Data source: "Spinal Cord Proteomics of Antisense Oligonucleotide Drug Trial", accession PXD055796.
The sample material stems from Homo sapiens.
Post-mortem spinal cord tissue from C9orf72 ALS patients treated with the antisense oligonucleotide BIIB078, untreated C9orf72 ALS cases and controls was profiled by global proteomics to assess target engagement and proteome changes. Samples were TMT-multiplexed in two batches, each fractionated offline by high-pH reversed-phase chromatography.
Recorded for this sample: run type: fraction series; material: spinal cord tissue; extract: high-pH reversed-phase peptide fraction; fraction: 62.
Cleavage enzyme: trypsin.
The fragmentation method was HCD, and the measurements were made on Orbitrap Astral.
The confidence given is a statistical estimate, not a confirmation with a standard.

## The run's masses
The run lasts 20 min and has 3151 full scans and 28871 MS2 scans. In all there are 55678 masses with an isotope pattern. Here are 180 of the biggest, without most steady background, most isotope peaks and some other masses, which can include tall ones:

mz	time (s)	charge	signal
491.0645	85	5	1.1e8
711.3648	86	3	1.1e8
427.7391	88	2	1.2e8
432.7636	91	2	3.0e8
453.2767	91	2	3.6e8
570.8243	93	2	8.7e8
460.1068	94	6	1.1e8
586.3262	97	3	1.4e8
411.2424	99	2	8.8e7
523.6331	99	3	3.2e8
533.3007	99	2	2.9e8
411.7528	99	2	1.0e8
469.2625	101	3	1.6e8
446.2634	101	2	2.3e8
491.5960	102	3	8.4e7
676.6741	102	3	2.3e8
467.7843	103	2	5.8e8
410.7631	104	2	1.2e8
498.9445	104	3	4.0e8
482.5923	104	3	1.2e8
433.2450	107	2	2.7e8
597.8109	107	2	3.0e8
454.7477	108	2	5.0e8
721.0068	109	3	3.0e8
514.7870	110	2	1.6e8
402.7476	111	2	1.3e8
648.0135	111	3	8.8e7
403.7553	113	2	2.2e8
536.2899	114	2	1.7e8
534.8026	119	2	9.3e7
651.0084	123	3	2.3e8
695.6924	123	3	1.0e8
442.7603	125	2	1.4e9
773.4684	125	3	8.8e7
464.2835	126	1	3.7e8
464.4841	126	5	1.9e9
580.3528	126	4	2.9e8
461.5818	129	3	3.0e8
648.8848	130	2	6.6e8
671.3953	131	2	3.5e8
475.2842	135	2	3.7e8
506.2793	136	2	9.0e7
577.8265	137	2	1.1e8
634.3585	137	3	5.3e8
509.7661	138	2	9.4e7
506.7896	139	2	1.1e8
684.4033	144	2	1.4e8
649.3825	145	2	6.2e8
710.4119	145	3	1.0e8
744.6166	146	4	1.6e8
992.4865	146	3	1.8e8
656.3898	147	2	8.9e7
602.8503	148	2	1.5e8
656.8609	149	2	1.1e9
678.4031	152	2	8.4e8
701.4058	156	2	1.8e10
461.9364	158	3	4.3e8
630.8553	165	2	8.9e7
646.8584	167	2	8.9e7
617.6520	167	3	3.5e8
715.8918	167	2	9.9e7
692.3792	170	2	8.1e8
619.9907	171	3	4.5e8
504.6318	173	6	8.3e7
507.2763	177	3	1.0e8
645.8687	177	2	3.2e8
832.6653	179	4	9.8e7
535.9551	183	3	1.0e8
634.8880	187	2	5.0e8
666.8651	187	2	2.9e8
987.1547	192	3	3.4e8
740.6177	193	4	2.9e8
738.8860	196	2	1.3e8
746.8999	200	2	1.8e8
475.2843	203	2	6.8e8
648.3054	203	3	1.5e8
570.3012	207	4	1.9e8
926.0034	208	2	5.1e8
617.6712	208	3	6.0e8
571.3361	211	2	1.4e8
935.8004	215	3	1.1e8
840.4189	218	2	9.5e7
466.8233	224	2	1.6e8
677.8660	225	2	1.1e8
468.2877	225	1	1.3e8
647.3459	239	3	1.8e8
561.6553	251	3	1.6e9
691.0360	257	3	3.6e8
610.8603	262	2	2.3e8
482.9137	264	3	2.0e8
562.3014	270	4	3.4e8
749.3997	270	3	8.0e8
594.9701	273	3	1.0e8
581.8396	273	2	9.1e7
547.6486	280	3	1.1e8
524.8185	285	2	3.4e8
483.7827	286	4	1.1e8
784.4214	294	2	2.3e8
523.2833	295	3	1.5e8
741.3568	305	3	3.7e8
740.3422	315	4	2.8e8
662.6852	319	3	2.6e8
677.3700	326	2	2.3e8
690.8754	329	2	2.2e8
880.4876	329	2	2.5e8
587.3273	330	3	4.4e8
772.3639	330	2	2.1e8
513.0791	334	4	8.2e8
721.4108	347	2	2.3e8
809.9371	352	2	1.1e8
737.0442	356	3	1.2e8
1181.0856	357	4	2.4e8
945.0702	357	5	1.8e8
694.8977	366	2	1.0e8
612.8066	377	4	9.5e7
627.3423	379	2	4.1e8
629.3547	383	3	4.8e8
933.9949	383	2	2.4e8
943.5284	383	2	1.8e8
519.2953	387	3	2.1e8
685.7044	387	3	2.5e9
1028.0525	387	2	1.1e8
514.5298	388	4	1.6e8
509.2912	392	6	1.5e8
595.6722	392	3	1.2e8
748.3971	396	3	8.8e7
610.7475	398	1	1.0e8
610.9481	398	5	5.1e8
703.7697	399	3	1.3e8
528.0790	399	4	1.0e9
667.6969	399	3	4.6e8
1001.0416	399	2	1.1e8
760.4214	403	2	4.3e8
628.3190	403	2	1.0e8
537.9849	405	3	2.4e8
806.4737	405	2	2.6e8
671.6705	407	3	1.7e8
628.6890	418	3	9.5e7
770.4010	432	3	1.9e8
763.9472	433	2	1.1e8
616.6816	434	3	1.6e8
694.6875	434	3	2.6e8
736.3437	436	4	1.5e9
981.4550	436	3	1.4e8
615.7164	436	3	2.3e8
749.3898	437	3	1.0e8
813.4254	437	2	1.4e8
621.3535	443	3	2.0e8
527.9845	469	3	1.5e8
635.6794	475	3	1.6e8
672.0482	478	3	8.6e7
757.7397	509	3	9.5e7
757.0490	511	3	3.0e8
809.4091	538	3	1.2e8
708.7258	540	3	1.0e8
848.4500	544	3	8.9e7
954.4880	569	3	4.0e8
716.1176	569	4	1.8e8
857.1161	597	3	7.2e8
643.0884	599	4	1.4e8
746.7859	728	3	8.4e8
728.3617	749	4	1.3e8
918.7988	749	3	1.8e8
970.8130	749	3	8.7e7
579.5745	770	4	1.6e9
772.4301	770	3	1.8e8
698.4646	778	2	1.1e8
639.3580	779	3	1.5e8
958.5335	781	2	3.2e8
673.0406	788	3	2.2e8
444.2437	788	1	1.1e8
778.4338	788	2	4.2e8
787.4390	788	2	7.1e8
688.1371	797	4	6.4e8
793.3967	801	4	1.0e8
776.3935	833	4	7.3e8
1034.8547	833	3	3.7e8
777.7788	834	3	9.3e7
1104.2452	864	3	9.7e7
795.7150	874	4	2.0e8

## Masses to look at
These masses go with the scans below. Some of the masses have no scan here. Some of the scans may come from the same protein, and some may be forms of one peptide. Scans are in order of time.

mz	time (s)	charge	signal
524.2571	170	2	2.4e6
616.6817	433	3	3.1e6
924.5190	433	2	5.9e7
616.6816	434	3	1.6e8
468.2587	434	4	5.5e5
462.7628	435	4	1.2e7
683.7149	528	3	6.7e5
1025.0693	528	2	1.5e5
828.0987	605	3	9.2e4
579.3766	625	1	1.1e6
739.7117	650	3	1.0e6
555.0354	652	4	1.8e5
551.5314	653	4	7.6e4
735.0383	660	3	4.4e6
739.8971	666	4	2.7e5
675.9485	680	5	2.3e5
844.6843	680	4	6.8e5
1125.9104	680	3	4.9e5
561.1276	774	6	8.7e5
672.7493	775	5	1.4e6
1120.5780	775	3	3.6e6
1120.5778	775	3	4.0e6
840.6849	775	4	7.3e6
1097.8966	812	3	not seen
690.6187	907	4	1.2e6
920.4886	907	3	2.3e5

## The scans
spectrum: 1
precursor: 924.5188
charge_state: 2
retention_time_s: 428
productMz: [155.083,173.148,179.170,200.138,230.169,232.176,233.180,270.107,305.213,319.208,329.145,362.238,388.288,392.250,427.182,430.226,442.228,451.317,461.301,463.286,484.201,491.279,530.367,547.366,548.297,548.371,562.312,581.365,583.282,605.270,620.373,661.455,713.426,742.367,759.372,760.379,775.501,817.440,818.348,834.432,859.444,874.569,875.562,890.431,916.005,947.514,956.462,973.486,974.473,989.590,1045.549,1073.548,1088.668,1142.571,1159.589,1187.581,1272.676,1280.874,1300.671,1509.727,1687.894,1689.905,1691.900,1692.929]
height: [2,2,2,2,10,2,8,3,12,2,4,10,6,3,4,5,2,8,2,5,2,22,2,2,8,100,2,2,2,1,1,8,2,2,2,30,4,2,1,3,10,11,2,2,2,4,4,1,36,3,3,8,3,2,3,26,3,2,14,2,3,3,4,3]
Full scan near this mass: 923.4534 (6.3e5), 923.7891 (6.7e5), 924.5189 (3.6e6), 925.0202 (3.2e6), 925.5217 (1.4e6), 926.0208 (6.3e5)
Rank 1: [+304.2071]-GEGPDVDVNLPK[+304.2071] (high, 99%)
From: Neuroblast differentiation-associated protein AHNAK (AHNAK, Q09666)
Peak annotations:
y1	451.317
y2	548.371
y3	661.455
y4	775.501
y5	874.569
y6	989.590
y7	1088.668
b1	362.238
b2	491.279
b3	548.297
b5	760.379
b6	859.444
b7	974.473
b8	1073.548
b9	1187.581
b10	1300.671
b5-H2O	742.367
b7-H2O	956.462
a2	463.286
a8	1045.549
a9	1159.589
a10	1272.676
parent-NH3++	916.005
int GP	155.083
int GPD	270.107
int DVN	329.145
int PDVD	427.182
int DVNL	442.228
whole tag	305.213

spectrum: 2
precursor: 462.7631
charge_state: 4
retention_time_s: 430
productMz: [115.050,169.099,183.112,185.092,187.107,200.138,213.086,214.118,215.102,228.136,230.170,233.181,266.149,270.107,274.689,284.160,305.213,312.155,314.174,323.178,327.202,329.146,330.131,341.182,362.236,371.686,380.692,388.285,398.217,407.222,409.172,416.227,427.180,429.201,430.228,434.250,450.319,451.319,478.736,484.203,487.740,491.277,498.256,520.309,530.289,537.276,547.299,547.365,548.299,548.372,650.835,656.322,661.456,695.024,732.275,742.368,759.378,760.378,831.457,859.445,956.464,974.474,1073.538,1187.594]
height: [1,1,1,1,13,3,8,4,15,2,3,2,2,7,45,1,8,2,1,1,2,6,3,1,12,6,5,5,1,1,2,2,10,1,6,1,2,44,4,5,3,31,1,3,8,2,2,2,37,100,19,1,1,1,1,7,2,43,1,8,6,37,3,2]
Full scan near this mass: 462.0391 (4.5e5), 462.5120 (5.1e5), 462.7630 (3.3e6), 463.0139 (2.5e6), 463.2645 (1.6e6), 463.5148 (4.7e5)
The same neutral mass as scan 1, in a different charge state and at about the same time. The peaks in common include that scan's b5, b6, b7, b8, b9, y1, y2 and y3.
Rank 1: [+304.2071]-GEGPDVDVNLPK[+304.2071] (high, 99%)
From: Neuroblast differentiation-associated protein AHNAK (AHNAK, Q09666)
Peak annotations:
y1	451.319
y2	548.372
y2++	274.689
y3	661.456
b1	362.236
b2	491.277
b3	548.299
b5	760.378
b6	859.445
b7	974.474
b8	1073.538
b9	1187.594
b3-H2O	530.289
b5-H2O	742.368
b7-H2O	956.464
a3	520.309
a6	831.457
int PD-CO	185.092
int DV-CO	187.107
int NL-CO	200.138
int PD	213.086
int VN	214.118
int DV	215.102
int NL	228.136
int GPD	270.107
int PDV	312.155
int VNL	327.202
int DVN	329.146
int DVD	330.131
int PDVD	427.180
whole tag	305.213

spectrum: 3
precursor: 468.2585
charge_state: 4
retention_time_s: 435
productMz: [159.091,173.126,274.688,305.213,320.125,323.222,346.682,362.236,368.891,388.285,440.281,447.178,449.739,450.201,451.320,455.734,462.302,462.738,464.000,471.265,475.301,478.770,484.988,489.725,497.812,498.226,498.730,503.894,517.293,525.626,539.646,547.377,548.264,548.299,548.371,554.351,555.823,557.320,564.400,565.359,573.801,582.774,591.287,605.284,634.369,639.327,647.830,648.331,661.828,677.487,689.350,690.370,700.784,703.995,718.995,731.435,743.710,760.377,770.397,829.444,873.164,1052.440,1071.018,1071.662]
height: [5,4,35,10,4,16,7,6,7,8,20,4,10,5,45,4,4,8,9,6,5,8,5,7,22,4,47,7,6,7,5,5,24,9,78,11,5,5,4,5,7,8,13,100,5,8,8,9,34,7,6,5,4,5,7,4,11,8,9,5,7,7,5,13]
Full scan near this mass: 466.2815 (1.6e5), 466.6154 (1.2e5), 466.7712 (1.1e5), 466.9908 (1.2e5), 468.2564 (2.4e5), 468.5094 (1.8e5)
Compared with scan 2, this peptide measures about 21.98 Da heavier. Shared peaks include that scan's b1, b3, b5, y1, y2 and y2++.
Rank 1: [+304.2071]-GEGPDVDVNLPK[+304.2071] and a sodium ion in place of a proton (+21.982 Da), position not fixed by the fragments (fairly high, 90%)
From: Neuroblast differentiation-associated protein AHNAK (AHNAK, Q09666)
Peak annotations:
y1	451.320
y2	548.371
y2++	274.688
y7++	555.823
y10++	690.370
b1	362.236
b3	548.299
b5	760.377
parent-NH3++++	464.000
whole tag	305.213

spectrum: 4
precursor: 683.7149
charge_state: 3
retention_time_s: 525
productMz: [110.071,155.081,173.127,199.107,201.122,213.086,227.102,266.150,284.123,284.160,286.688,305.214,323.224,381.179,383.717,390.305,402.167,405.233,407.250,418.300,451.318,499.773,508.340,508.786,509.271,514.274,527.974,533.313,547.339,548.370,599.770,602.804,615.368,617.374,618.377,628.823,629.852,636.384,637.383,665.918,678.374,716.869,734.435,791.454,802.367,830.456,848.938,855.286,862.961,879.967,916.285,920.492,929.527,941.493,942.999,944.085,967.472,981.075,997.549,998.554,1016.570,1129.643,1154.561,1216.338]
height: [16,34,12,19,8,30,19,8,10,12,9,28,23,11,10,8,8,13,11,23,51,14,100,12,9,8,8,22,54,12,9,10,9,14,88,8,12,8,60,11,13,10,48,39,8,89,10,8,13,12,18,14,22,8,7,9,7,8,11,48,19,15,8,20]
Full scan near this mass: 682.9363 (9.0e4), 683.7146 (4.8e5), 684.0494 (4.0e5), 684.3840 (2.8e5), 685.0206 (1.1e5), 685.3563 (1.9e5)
Rank 1: [+304.2071]-IEAPDVSLEGPEGK[+304.2071] (high, 99%)
From: Neuroblast differentiation-associated protein AHNAK (AHNAK, Q09666)
Peak annotations:
y1	451.318
y2	508.340
y3	637.383
y4	734.435
y5	791.454
y6	920.492
b1	418.300
b2	547.339
b3	618.377
b5	830.456
b6	929.527
b7	1016.570
b8	1129.643
y7-NH3++	508.786
b7-H2O	998.554
a1	390.305
int GP	155.081
int SL-CO	173.127
int PE-CO	199.107
int SL	201.122
int PD	213.086
int PE	227.102
int APD	284.123
whole tag	305.214

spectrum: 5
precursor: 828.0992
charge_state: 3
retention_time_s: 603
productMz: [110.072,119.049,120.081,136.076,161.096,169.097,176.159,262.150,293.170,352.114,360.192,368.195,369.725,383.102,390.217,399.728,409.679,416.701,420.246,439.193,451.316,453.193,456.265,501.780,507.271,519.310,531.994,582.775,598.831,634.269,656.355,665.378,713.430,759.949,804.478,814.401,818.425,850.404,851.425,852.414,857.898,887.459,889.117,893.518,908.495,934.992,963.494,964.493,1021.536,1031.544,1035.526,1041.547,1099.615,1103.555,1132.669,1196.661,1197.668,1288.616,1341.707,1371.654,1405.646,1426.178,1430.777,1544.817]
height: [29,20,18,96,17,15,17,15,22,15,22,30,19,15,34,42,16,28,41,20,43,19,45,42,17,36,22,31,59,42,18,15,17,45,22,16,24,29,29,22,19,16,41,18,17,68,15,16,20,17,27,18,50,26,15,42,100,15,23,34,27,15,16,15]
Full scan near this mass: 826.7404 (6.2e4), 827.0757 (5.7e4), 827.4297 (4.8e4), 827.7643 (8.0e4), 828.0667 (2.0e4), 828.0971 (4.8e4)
Rank 1: [+304.2071]-DVESDLASYPPPAVSSSLVSR via the M+2 peak (fairly high, 90%)
From: Protein bassoon (BSN, Q9UPA5)
Peak annotations:
y2	262.150
y10++	501.780
y11	1099.615
y12	1196.661
y12++	598.831
b1	420.246
b2	519.310
b5	850.404
b6	963.494
y13-H2O	1341.707
b8-H2O	1103.555
Imm-Y	136.076
b6 isotope	964.493
y12 isotope	1197.668

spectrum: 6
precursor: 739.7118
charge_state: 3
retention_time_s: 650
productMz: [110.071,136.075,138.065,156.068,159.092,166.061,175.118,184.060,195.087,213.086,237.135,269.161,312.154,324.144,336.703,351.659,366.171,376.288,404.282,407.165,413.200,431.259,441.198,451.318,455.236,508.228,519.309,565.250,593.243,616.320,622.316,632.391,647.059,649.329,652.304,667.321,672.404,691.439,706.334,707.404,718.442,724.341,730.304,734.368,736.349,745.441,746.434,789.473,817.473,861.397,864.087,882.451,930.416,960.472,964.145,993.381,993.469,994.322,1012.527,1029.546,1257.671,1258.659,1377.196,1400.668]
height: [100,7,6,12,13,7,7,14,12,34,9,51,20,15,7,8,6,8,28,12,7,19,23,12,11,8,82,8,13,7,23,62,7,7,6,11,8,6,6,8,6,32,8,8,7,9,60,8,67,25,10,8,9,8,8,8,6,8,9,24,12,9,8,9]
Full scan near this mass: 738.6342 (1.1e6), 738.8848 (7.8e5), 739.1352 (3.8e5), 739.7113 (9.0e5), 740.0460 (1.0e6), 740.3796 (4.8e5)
Rank 1: [+304.2071]-VDINAPDVEVHGPDWHL (high, 99%)
From: Neuroblast differentiation-associated protein AHNAK (AHNAK, Q09666)
Peak annotations:
y2	269.161
y3	455.236
y5	667.321
y6	724.341
y7	861.397
y8	960.472
y11++	652.304
y12	1400.668
y13++	736.349
b1	404.282
b2	519.309
b3	632.391
b4	746.434
b5	817.473
b7	1029.546
b9	1257.671
y6-H2O	706.334
b7-NH3	1012.527
a1	376.288
a4	718.442
a5	789.473
int HG	195.087
int PD	213.086
int VH	237.135
int PDV	312.154
int WH	324.144
int HGPD	407.165
int PDVE	441.198
Imm-H	110.071
Imm-W	159.092

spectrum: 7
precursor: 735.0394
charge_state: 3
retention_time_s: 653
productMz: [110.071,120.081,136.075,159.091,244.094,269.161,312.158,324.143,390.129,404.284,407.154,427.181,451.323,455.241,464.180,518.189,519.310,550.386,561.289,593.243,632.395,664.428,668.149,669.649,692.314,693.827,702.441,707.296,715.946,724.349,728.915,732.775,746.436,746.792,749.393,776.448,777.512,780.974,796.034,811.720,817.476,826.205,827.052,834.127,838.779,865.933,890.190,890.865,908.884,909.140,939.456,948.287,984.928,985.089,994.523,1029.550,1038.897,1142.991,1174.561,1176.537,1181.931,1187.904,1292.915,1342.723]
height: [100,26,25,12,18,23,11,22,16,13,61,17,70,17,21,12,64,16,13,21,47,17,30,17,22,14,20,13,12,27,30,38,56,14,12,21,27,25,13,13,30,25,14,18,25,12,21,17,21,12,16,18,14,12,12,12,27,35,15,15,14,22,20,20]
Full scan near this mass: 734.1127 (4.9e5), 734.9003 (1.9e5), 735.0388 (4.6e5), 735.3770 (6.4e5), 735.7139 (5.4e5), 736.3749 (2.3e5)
Rank 1: [+304.2071]-VDINAPDVDVHGPDWHL (high, 99%)
From: Neuroblast differentiation-associated protein AHNAK (AHNAK, Q09666)
Peak annotations:
y2	269.161
y3	455.241
y6	724.349
y10	1174.561
y12++	693.827
b1	404.284
b2	519.310
b3	632.395
b4	746.436
b5	817.476
b7	1029.550
b10	1342.723
b14-H2O++	865.933
int PDV	312.158
int PDVD	427.181
Imm-H	110.071
Imm-W	159.091

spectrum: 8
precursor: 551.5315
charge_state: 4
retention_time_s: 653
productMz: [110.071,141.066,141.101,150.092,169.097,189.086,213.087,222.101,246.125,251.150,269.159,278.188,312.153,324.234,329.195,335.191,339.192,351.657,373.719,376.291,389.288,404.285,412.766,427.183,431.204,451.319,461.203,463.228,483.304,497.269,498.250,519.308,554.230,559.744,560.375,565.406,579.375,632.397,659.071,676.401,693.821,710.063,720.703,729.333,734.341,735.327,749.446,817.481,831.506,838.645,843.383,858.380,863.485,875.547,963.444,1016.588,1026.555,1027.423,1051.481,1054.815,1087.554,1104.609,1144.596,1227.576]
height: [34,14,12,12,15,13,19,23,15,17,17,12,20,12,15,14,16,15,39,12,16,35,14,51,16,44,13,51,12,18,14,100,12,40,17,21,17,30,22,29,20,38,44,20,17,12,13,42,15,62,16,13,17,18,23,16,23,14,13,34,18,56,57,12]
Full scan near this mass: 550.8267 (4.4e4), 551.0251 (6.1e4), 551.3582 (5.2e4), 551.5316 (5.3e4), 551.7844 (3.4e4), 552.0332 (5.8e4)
Same neutral mass as scan 7, at another charge and at about the same time. Shared peaks include that scan's b1, b2, b3, b5, y2 and y12++.
Rank 1: [+304.2071]-VDINAPDVDVHGPDWHL (medium, 80%) or anything else (very low, 20%)
From: Neuroblast differentiation-associated protein AHNAK (AHNAK, Q09666), if the peptide is right
Peak annotations:
y2	269.159
y7++	431.204
y12++	693.821
y13++	729.333
b1	404.285
b2	519.308
b3	632.397
b5	817.481
y2-H2O	251.150
y7-H2O	843.383
a1	376.291
int PDV	312.153
int PDVD	427.183
Imm-H	110.071

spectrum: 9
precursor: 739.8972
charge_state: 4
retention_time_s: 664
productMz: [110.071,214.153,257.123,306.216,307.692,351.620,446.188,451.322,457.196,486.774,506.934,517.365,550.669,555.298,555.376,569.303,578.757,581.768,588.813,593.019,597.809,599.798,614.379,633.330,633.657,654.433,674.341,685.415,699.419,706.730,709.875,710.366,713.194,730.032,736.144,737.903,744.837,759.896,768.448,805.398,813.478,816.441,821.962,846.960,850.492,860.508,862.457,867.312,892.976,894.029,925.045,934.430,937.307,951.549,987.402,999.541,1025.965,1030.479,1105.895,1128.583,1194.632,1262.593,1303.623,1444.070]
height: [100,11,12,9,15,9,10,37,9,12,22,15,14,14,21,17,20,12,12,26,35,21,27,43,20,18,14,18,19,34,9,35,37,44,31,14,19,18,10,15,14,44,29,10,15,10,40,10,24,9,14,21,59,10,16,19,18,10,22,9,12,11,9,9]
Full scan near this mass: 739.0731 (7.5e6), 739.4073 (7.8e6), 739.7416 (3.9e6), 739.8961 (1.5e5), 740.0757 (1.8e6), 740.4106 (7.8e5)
Rank 1: [+304.2071]-LVHWC[+57.0215]HGAPGVIHMLMQAYK[+304.2071] (high, 99%)
From: LanC-like protein 2 (LANCL2, Q9NS86)
Peak annotations:
y1	451.322
y2	614.379
y2++	307.692
y3	685.415
y4	813.478
b2	517.365
b3	654.433
b6++	569.303
b7	1194.632
b7++	597.809
b8++	633.330
b10++	710.366
b11++	759.896
b11+++	506.934
b12++	816.441
b7-H2O++	588.813
Imm-H	110.071

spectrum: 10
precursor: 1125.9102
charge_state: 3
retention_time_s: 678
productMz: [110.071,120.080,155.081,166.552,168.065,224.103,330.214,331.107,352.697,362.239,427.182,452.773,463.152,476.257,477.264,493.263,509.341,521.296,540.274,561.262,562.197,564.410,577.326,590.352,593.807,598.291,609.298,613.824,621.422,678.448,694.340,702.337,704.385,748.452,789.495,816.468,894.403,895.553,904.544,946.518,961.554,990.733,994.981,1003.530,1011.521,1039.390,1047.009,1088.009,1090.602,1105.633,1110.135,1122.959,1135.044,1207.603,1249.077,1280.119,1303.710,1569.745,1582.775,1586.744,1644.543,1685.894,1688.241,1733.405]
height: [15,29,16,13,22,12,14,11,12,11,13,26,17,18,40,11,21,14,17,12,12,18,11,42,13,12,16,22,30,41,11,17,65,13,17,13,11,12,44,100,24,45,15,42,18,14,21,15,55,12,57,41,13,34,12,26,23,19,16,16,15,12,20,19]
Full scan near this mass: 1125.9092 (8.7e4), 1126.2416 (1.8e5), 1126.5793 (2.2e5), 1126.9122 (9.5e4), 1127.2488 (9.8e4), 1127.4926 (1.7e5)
Rank 1: [+304.2071]-GDINIEGPSM[+15.9949]NIEGPDLNVEGPEGGLK[+304.2071] (high, 99%)
From: Neuroblast differentiation-associated protein AHNAK (AHNAK, Q09666)
Peak annotations:
y2	564.410
y3	621.422
y4	678.448
y6	904.544
y6++	452.773
y7	961.554
y8	1090.602
y10	1303.710
y14	1685.894
y22++	1280.119
b1	362.239
b2	477.264
b3	590.352
b4	704.385
b6	946.518
b7	1003.530
int GP	155.081

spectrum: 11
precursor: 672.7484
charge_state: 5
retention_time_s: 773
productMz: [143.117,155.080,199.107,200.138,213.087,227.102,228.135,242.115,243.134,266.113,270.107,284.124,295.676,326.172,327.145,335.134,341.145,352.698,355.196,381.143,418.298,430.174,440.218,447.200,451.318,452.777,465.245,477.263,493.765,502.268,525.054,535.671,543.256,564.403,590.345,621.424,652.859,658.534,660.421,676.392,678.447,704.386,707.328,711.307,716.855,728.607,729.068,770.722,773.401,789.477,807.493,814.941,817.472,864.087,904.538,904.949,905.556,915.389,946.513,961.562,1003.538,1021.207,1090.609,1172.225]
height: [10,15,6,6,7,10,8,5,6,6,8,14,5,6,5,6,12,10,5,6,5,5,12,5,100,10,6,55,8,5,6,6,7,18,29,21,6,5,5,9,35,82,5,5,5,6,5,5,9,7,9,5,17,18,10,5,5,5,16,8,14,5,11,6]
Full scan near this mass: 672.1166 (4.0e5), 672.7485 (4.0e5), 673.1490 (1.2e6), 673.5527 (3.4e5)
Relative to scan 10, this peptide measures about 16.00 Da lighter. The peaks in common include scan 10's b7, y2, y3, y4, y6, y6++, y7 and y8.
Rank 1: [+304.2071]-GDINIEGPSMNIEGPDLNVEGPEGGLK[+304.2071] (high, 99%)
From: Neuroblast differentiation-associated protein AHNAK (AHNAK, Q09666)
Peak annotations:
y1	451.318
y2	564.403
y3	621.424
y4	678.447
y5	807.493
y6	904.538
y6++	452.777
y7	961.562
y8	1090.609
y13++	814.941
b2	477.263
b3	590.345
b4	704.386
b5	817.472
b6	946.513
b7	1003.538
y5-H2O	789.477
a4	676.392
int GP	155.080
int PE-CO	199.107
int IN-CO	200.138
int PD	213.087
int PE	227.102
int IN	228.135
int GPS	242.115
int IE	243.134
int EGP-H2O	266.113
int GPD	270.107
int EGP	284.124
int PDL	326.172
int GPEG	341.145
int PSMN	430.174
int PSMNI	543.256

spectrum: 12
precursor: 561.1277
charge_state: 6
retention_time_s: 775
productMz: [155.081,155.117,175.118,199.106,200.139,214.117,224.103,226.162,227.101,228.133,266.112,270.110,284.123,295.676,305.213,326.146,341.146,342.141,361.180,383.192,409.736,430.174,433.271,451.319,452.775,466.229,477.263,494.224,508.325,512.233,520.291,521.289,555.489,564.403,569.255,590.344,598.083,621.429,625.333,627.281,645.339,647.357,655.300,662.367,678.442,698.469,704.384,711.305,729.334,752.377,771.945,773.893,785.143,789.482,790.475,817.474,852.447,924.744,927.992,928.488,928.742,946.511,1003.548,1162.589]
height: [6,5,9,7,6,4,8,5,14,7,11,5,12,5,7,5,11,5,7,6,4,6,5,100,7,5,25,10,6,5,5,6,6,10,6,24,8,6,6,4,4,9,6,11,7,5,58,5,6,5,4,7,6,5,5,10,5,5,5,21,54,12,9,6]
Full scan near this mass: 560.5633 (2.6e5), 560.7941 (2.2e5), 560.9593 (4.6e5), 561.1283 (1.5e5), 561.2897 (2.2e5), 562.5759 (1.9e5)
Rank 1: [+304.2071]-GDINIEGPSMNIEGPDLNVEGPEGGLK[+304.2071] via the M+2 peak (fairly high, 90%)
From: Neuroblast differentiation-associated protein AHNAK (AHNAK, Q09666)
Peak annotations:
y1	451.319
y1++	226.162
y2	564.403
y3	621.429
y4	678.442
y6++	452.775
b2	477.263
b3	590.344
b4	704.384
b5	817.474
b6	946.511
b7	1003.548
y5-H2O	789.482
y5-NH3	790.475
b6-H2O	928.488
int GP	155.081
int PE-CO	199.106
int IN-CO	200.139
int NV	214.117
int PE	227.101
int IN	228.133
int EGP-H2O	266.112
int EGP	284.123
int GPEG	341.146
int GPDL	383.192
int PSMN	430.174
whole tag	305.213

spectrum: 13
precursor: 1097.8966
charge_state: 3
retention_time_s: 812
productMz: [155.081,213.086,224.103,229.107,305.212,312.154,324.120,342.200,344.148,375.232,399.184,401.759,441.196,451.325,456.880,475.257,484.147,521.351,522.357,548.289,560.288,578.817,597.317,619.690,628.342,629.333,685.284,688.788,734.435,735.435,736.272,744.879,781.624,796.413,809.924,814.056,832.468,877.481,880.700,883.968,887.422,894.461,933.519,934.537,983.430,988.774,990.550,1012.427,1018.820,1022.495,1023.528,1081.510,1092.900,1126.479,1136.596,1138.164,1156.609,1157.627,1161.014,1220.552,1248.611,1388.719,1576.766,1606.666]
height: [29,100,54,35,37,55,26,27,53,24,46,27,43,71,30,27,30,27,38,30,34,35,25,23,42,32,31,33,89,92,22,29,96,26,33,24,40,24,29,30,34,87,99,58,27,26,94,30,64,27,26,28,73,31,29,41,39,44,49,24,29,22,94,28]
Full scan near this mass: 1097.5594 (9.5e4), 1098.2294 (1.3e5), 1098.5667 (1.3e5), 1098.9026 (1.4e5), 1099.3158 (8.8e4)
Rank 1: [+304.2071]-LEGDLTGPSVDVEVPDVELEC[+57.0215]PDAK[+304.2071] (fairly high, 90%)
From: Neuroblast differentiation-associated protein AHNAK (AHNAK, Q09666)
Peak annotations:
y1	451.325
y2	522.357
y4	734.435
y5	894.461
y6	1023.528
y7	1136.596
y11	1576.766
b5	832.468
b6	933.519
b7	990.550
b11	1388.719
y7-NH3++	560.288
y8-NH3	1248.611
b9-H2O	1156.609
int VPD	312.154
int VEL	342.200
int PSVD	399.184
int EVPD	441.196
whole tag	305.212

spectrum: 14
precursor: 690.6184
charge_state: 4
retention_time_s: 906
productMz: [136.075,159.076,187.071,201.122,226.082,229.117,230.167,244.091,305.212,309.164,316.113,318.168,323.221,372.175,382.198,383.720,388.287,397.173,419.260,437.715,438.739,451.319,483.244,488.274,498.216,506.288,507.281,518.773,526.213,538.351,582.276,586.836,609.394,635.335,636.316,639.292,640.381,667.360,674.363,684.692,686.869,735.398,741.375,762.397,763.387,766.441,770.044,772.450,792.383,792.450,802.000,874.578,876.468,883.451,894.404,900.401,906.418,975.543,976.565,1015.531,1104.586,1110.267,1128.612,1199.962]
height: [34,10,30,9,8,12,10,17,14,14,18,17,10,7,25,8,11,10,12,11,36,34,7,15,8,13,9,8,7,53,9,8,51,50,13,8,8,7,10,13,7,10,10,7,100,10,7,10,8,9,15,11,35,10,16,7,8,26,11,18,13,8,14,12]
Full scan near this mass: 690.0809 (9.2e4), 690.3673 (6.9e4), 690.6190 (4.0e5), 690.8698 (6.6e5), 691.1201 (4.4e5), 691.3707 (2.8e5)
Rank 1: [+304.2071]-NSEQIVEVGEELINEYASK[+304.2071] (high, 99%)
From: ER membrane protein complex subunit 2 (EMC2, Q15006)
Peak annotations:
y1	451.319
y2	538.351
y3	609.394
y4	772.450
y6	1015.531
y7	1128.612
b1	419.260
b2	506.288
b3	635.335
b4	763.387
b5	876.468
b6	975.543
b7	1104.586
b2-H2O	488.274
a4	735.398
int AS	159.076
int GE	187.071
int VE-CO	201.122
int NE-H2O	226.082
int VE	229.117
int NE	244.091
int GEE	316.113
int EEL	372.175
Imm-Y	136.075
whole tag	305.212

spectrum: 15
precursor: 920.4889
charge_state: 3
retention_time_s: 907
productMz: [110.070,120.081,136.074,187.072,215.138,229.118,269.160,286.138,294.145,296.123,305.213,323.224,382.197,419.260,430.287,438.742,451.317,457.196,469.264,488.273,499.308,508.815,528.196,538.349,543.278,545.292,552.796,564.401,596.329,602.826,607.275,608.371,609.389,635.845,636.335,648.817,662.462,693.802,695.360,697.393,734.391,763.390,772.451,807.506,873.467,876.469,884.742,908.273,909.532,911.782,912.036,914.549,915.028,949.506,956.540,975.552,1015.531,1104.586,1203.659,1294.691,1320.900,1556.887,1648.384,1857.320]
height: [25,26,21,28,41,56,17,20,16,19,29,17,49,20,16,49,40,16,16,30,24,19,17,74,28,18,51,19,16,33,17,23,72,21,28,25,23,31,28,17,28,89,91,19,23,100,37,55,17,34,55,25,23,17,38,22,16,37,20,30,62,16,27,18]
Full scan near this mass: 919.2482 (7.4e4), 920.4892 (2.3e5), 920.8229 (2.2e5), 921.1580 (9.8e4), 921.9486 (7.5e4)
The same neutral mass as scan 14, at another charge and at about the same time. Recurring here: that scan's b5, b6, b7, y1, y2, y3, y4 and y6.
Rank 1: [+304.2071]-NSEQIVEVGEELINEYASK[+304.2071] (high, 99%)
From: ER membrane protein complex subunit 2 (EMC2, Q15006)
Peak annotations:
y1	451.317
y2	538.349
y3	609.389
y4	772.451
y6	1015.531
b1	419.260
b4	763.390
b5	876.469
b6	975.552
b7	1104.586
b8	1203.659
b2-H2O	488.273
int EVG	286.138
Imm-Y	136.074
whole tag	305.213

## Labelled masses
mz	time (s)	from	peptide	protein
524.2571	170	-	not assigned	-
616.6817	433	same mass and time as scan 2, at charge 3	[+304.2071]-GEGPDVDVNLPK[+304.2071]	AHNAK
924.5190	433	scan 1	[+304.2071]-GEGPDVDVNLPK[+304.2071]	AHNAK
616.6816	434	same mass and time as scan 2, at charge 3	[+304.2071]-GEGPDVDVNLPK[+304.2071]	AHNAK
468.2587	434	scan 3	[+304.2071]-GEGPDVDVNLPK[+304.2071] and a sodium ion in place of a proton (+21.982 Da), position not fixed by the fragments	AHNAK
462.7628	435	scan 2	[+304.2071]-GEGPDVDVNLPK[+304.2071]	AHNAK
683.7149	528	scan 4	[+304.2071]-IEAPDVSLEGPEGK[+304.2071]	AHNAK
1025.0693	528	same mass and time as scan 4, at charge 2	[+304.2071]-IEAPDVSLEGPEGK[+304.2071]	AHNAK
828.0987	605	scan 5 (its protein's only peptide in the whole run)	[+304.2071]-DVESDLASYPPPAVSSSLVSR via the M+2 peak	BSN (rests on one peptide)
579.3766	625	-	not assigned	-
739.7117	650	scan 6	[+304.2071]-VDINAPDVEVHGPDWHL	AHNAK
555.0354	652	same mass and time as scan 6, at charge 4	[+304.2071]-VDINAPDVEVHGPDWHL	AHNAK
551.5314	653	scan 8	[+304.2071]-VDINAPDVDVHGPDWHL (uncertain)	AHNAK, if the peptide is right
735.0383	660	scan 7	[+304.2071]-VDINAPDVDVHGPDWHL	AHNAK
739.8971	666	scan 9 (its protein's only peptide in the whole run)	[+304.2071]-LVHWC[+57.0215]HGAPGVIHMLMQAYK[+304.2071]	LANCL2 (rests on one peptide)
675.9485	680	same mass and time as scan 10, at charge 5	[+304.2071]-GDINIEGPSM[+15.9949]NIEGPDLNVEGPEGGLK[+304.2071]	AHNAK
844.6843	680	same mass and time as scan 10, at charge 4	[+304.2071]-GDINIEGPSM[+15.9949]NIEGPDLNVEGPEGGLK[+304.2071]	AHNAK
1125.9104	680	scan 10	[+304.2071]-GDINIEGPSM[+15.9949]NIEGPDLNVEGPEGGLK[+304.2071]	AHNAK
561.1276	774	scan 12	[+304.2071]-GDINIEGPSMNIEGPDLNVEGPEGGLK[+304.2071] via the M+2 peak	AHNAK
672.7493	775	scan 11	[+304.2071]-GDINIEGPSMNIEGPDLNVEGPEGGLK[+304.2071]	AHNAK
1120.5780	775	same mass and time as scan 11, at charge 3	[+304.2071]-GDINIEGPSMNIEGPDLNVEGPEGGLK[+304.2071]	AHNAK
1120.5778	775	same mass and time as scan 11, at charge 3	[+304.2071]-GDINIEGPSMNIEGPDLNVEGPEGGLK[+304.2071]	AHNAK
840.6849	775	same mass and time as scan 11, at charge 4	[+304.2071]-GDINIEGPSMNIEGPDLNVEGPEGGLK[+304.2071]	AHNAK
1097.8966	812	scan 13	[+304.2071]-LEGDLTGPSVDVEVPDVELEC[+57.0215]PDAK[+304.2071]	AHNAK
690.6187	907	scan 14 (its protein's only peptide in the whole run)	[+304.2071]-NSEQIVEVGEELINEYASK[+304.2071]	EMC2 (rests on one peptide)
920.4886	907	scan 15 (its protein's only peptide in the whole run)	[+304.2071]-NSEQIVEVGEELINEYASK[+304.2071]	EMC2 (rests on one peptide)

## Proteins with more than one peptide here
- Scans 1, 2, 3, 4, 6, 7, 10, 11, 12 and 13: 6 peptides of Neuroblast differentiation-associated protein AHNAK (AHNAK, Q09666). These scans cover residues 1164-1177, 1492-1508, 2142-2166, 2781-2792, 3501-3527 and 3584-3600 of its 5890 residues. Scan 8 may belong here too.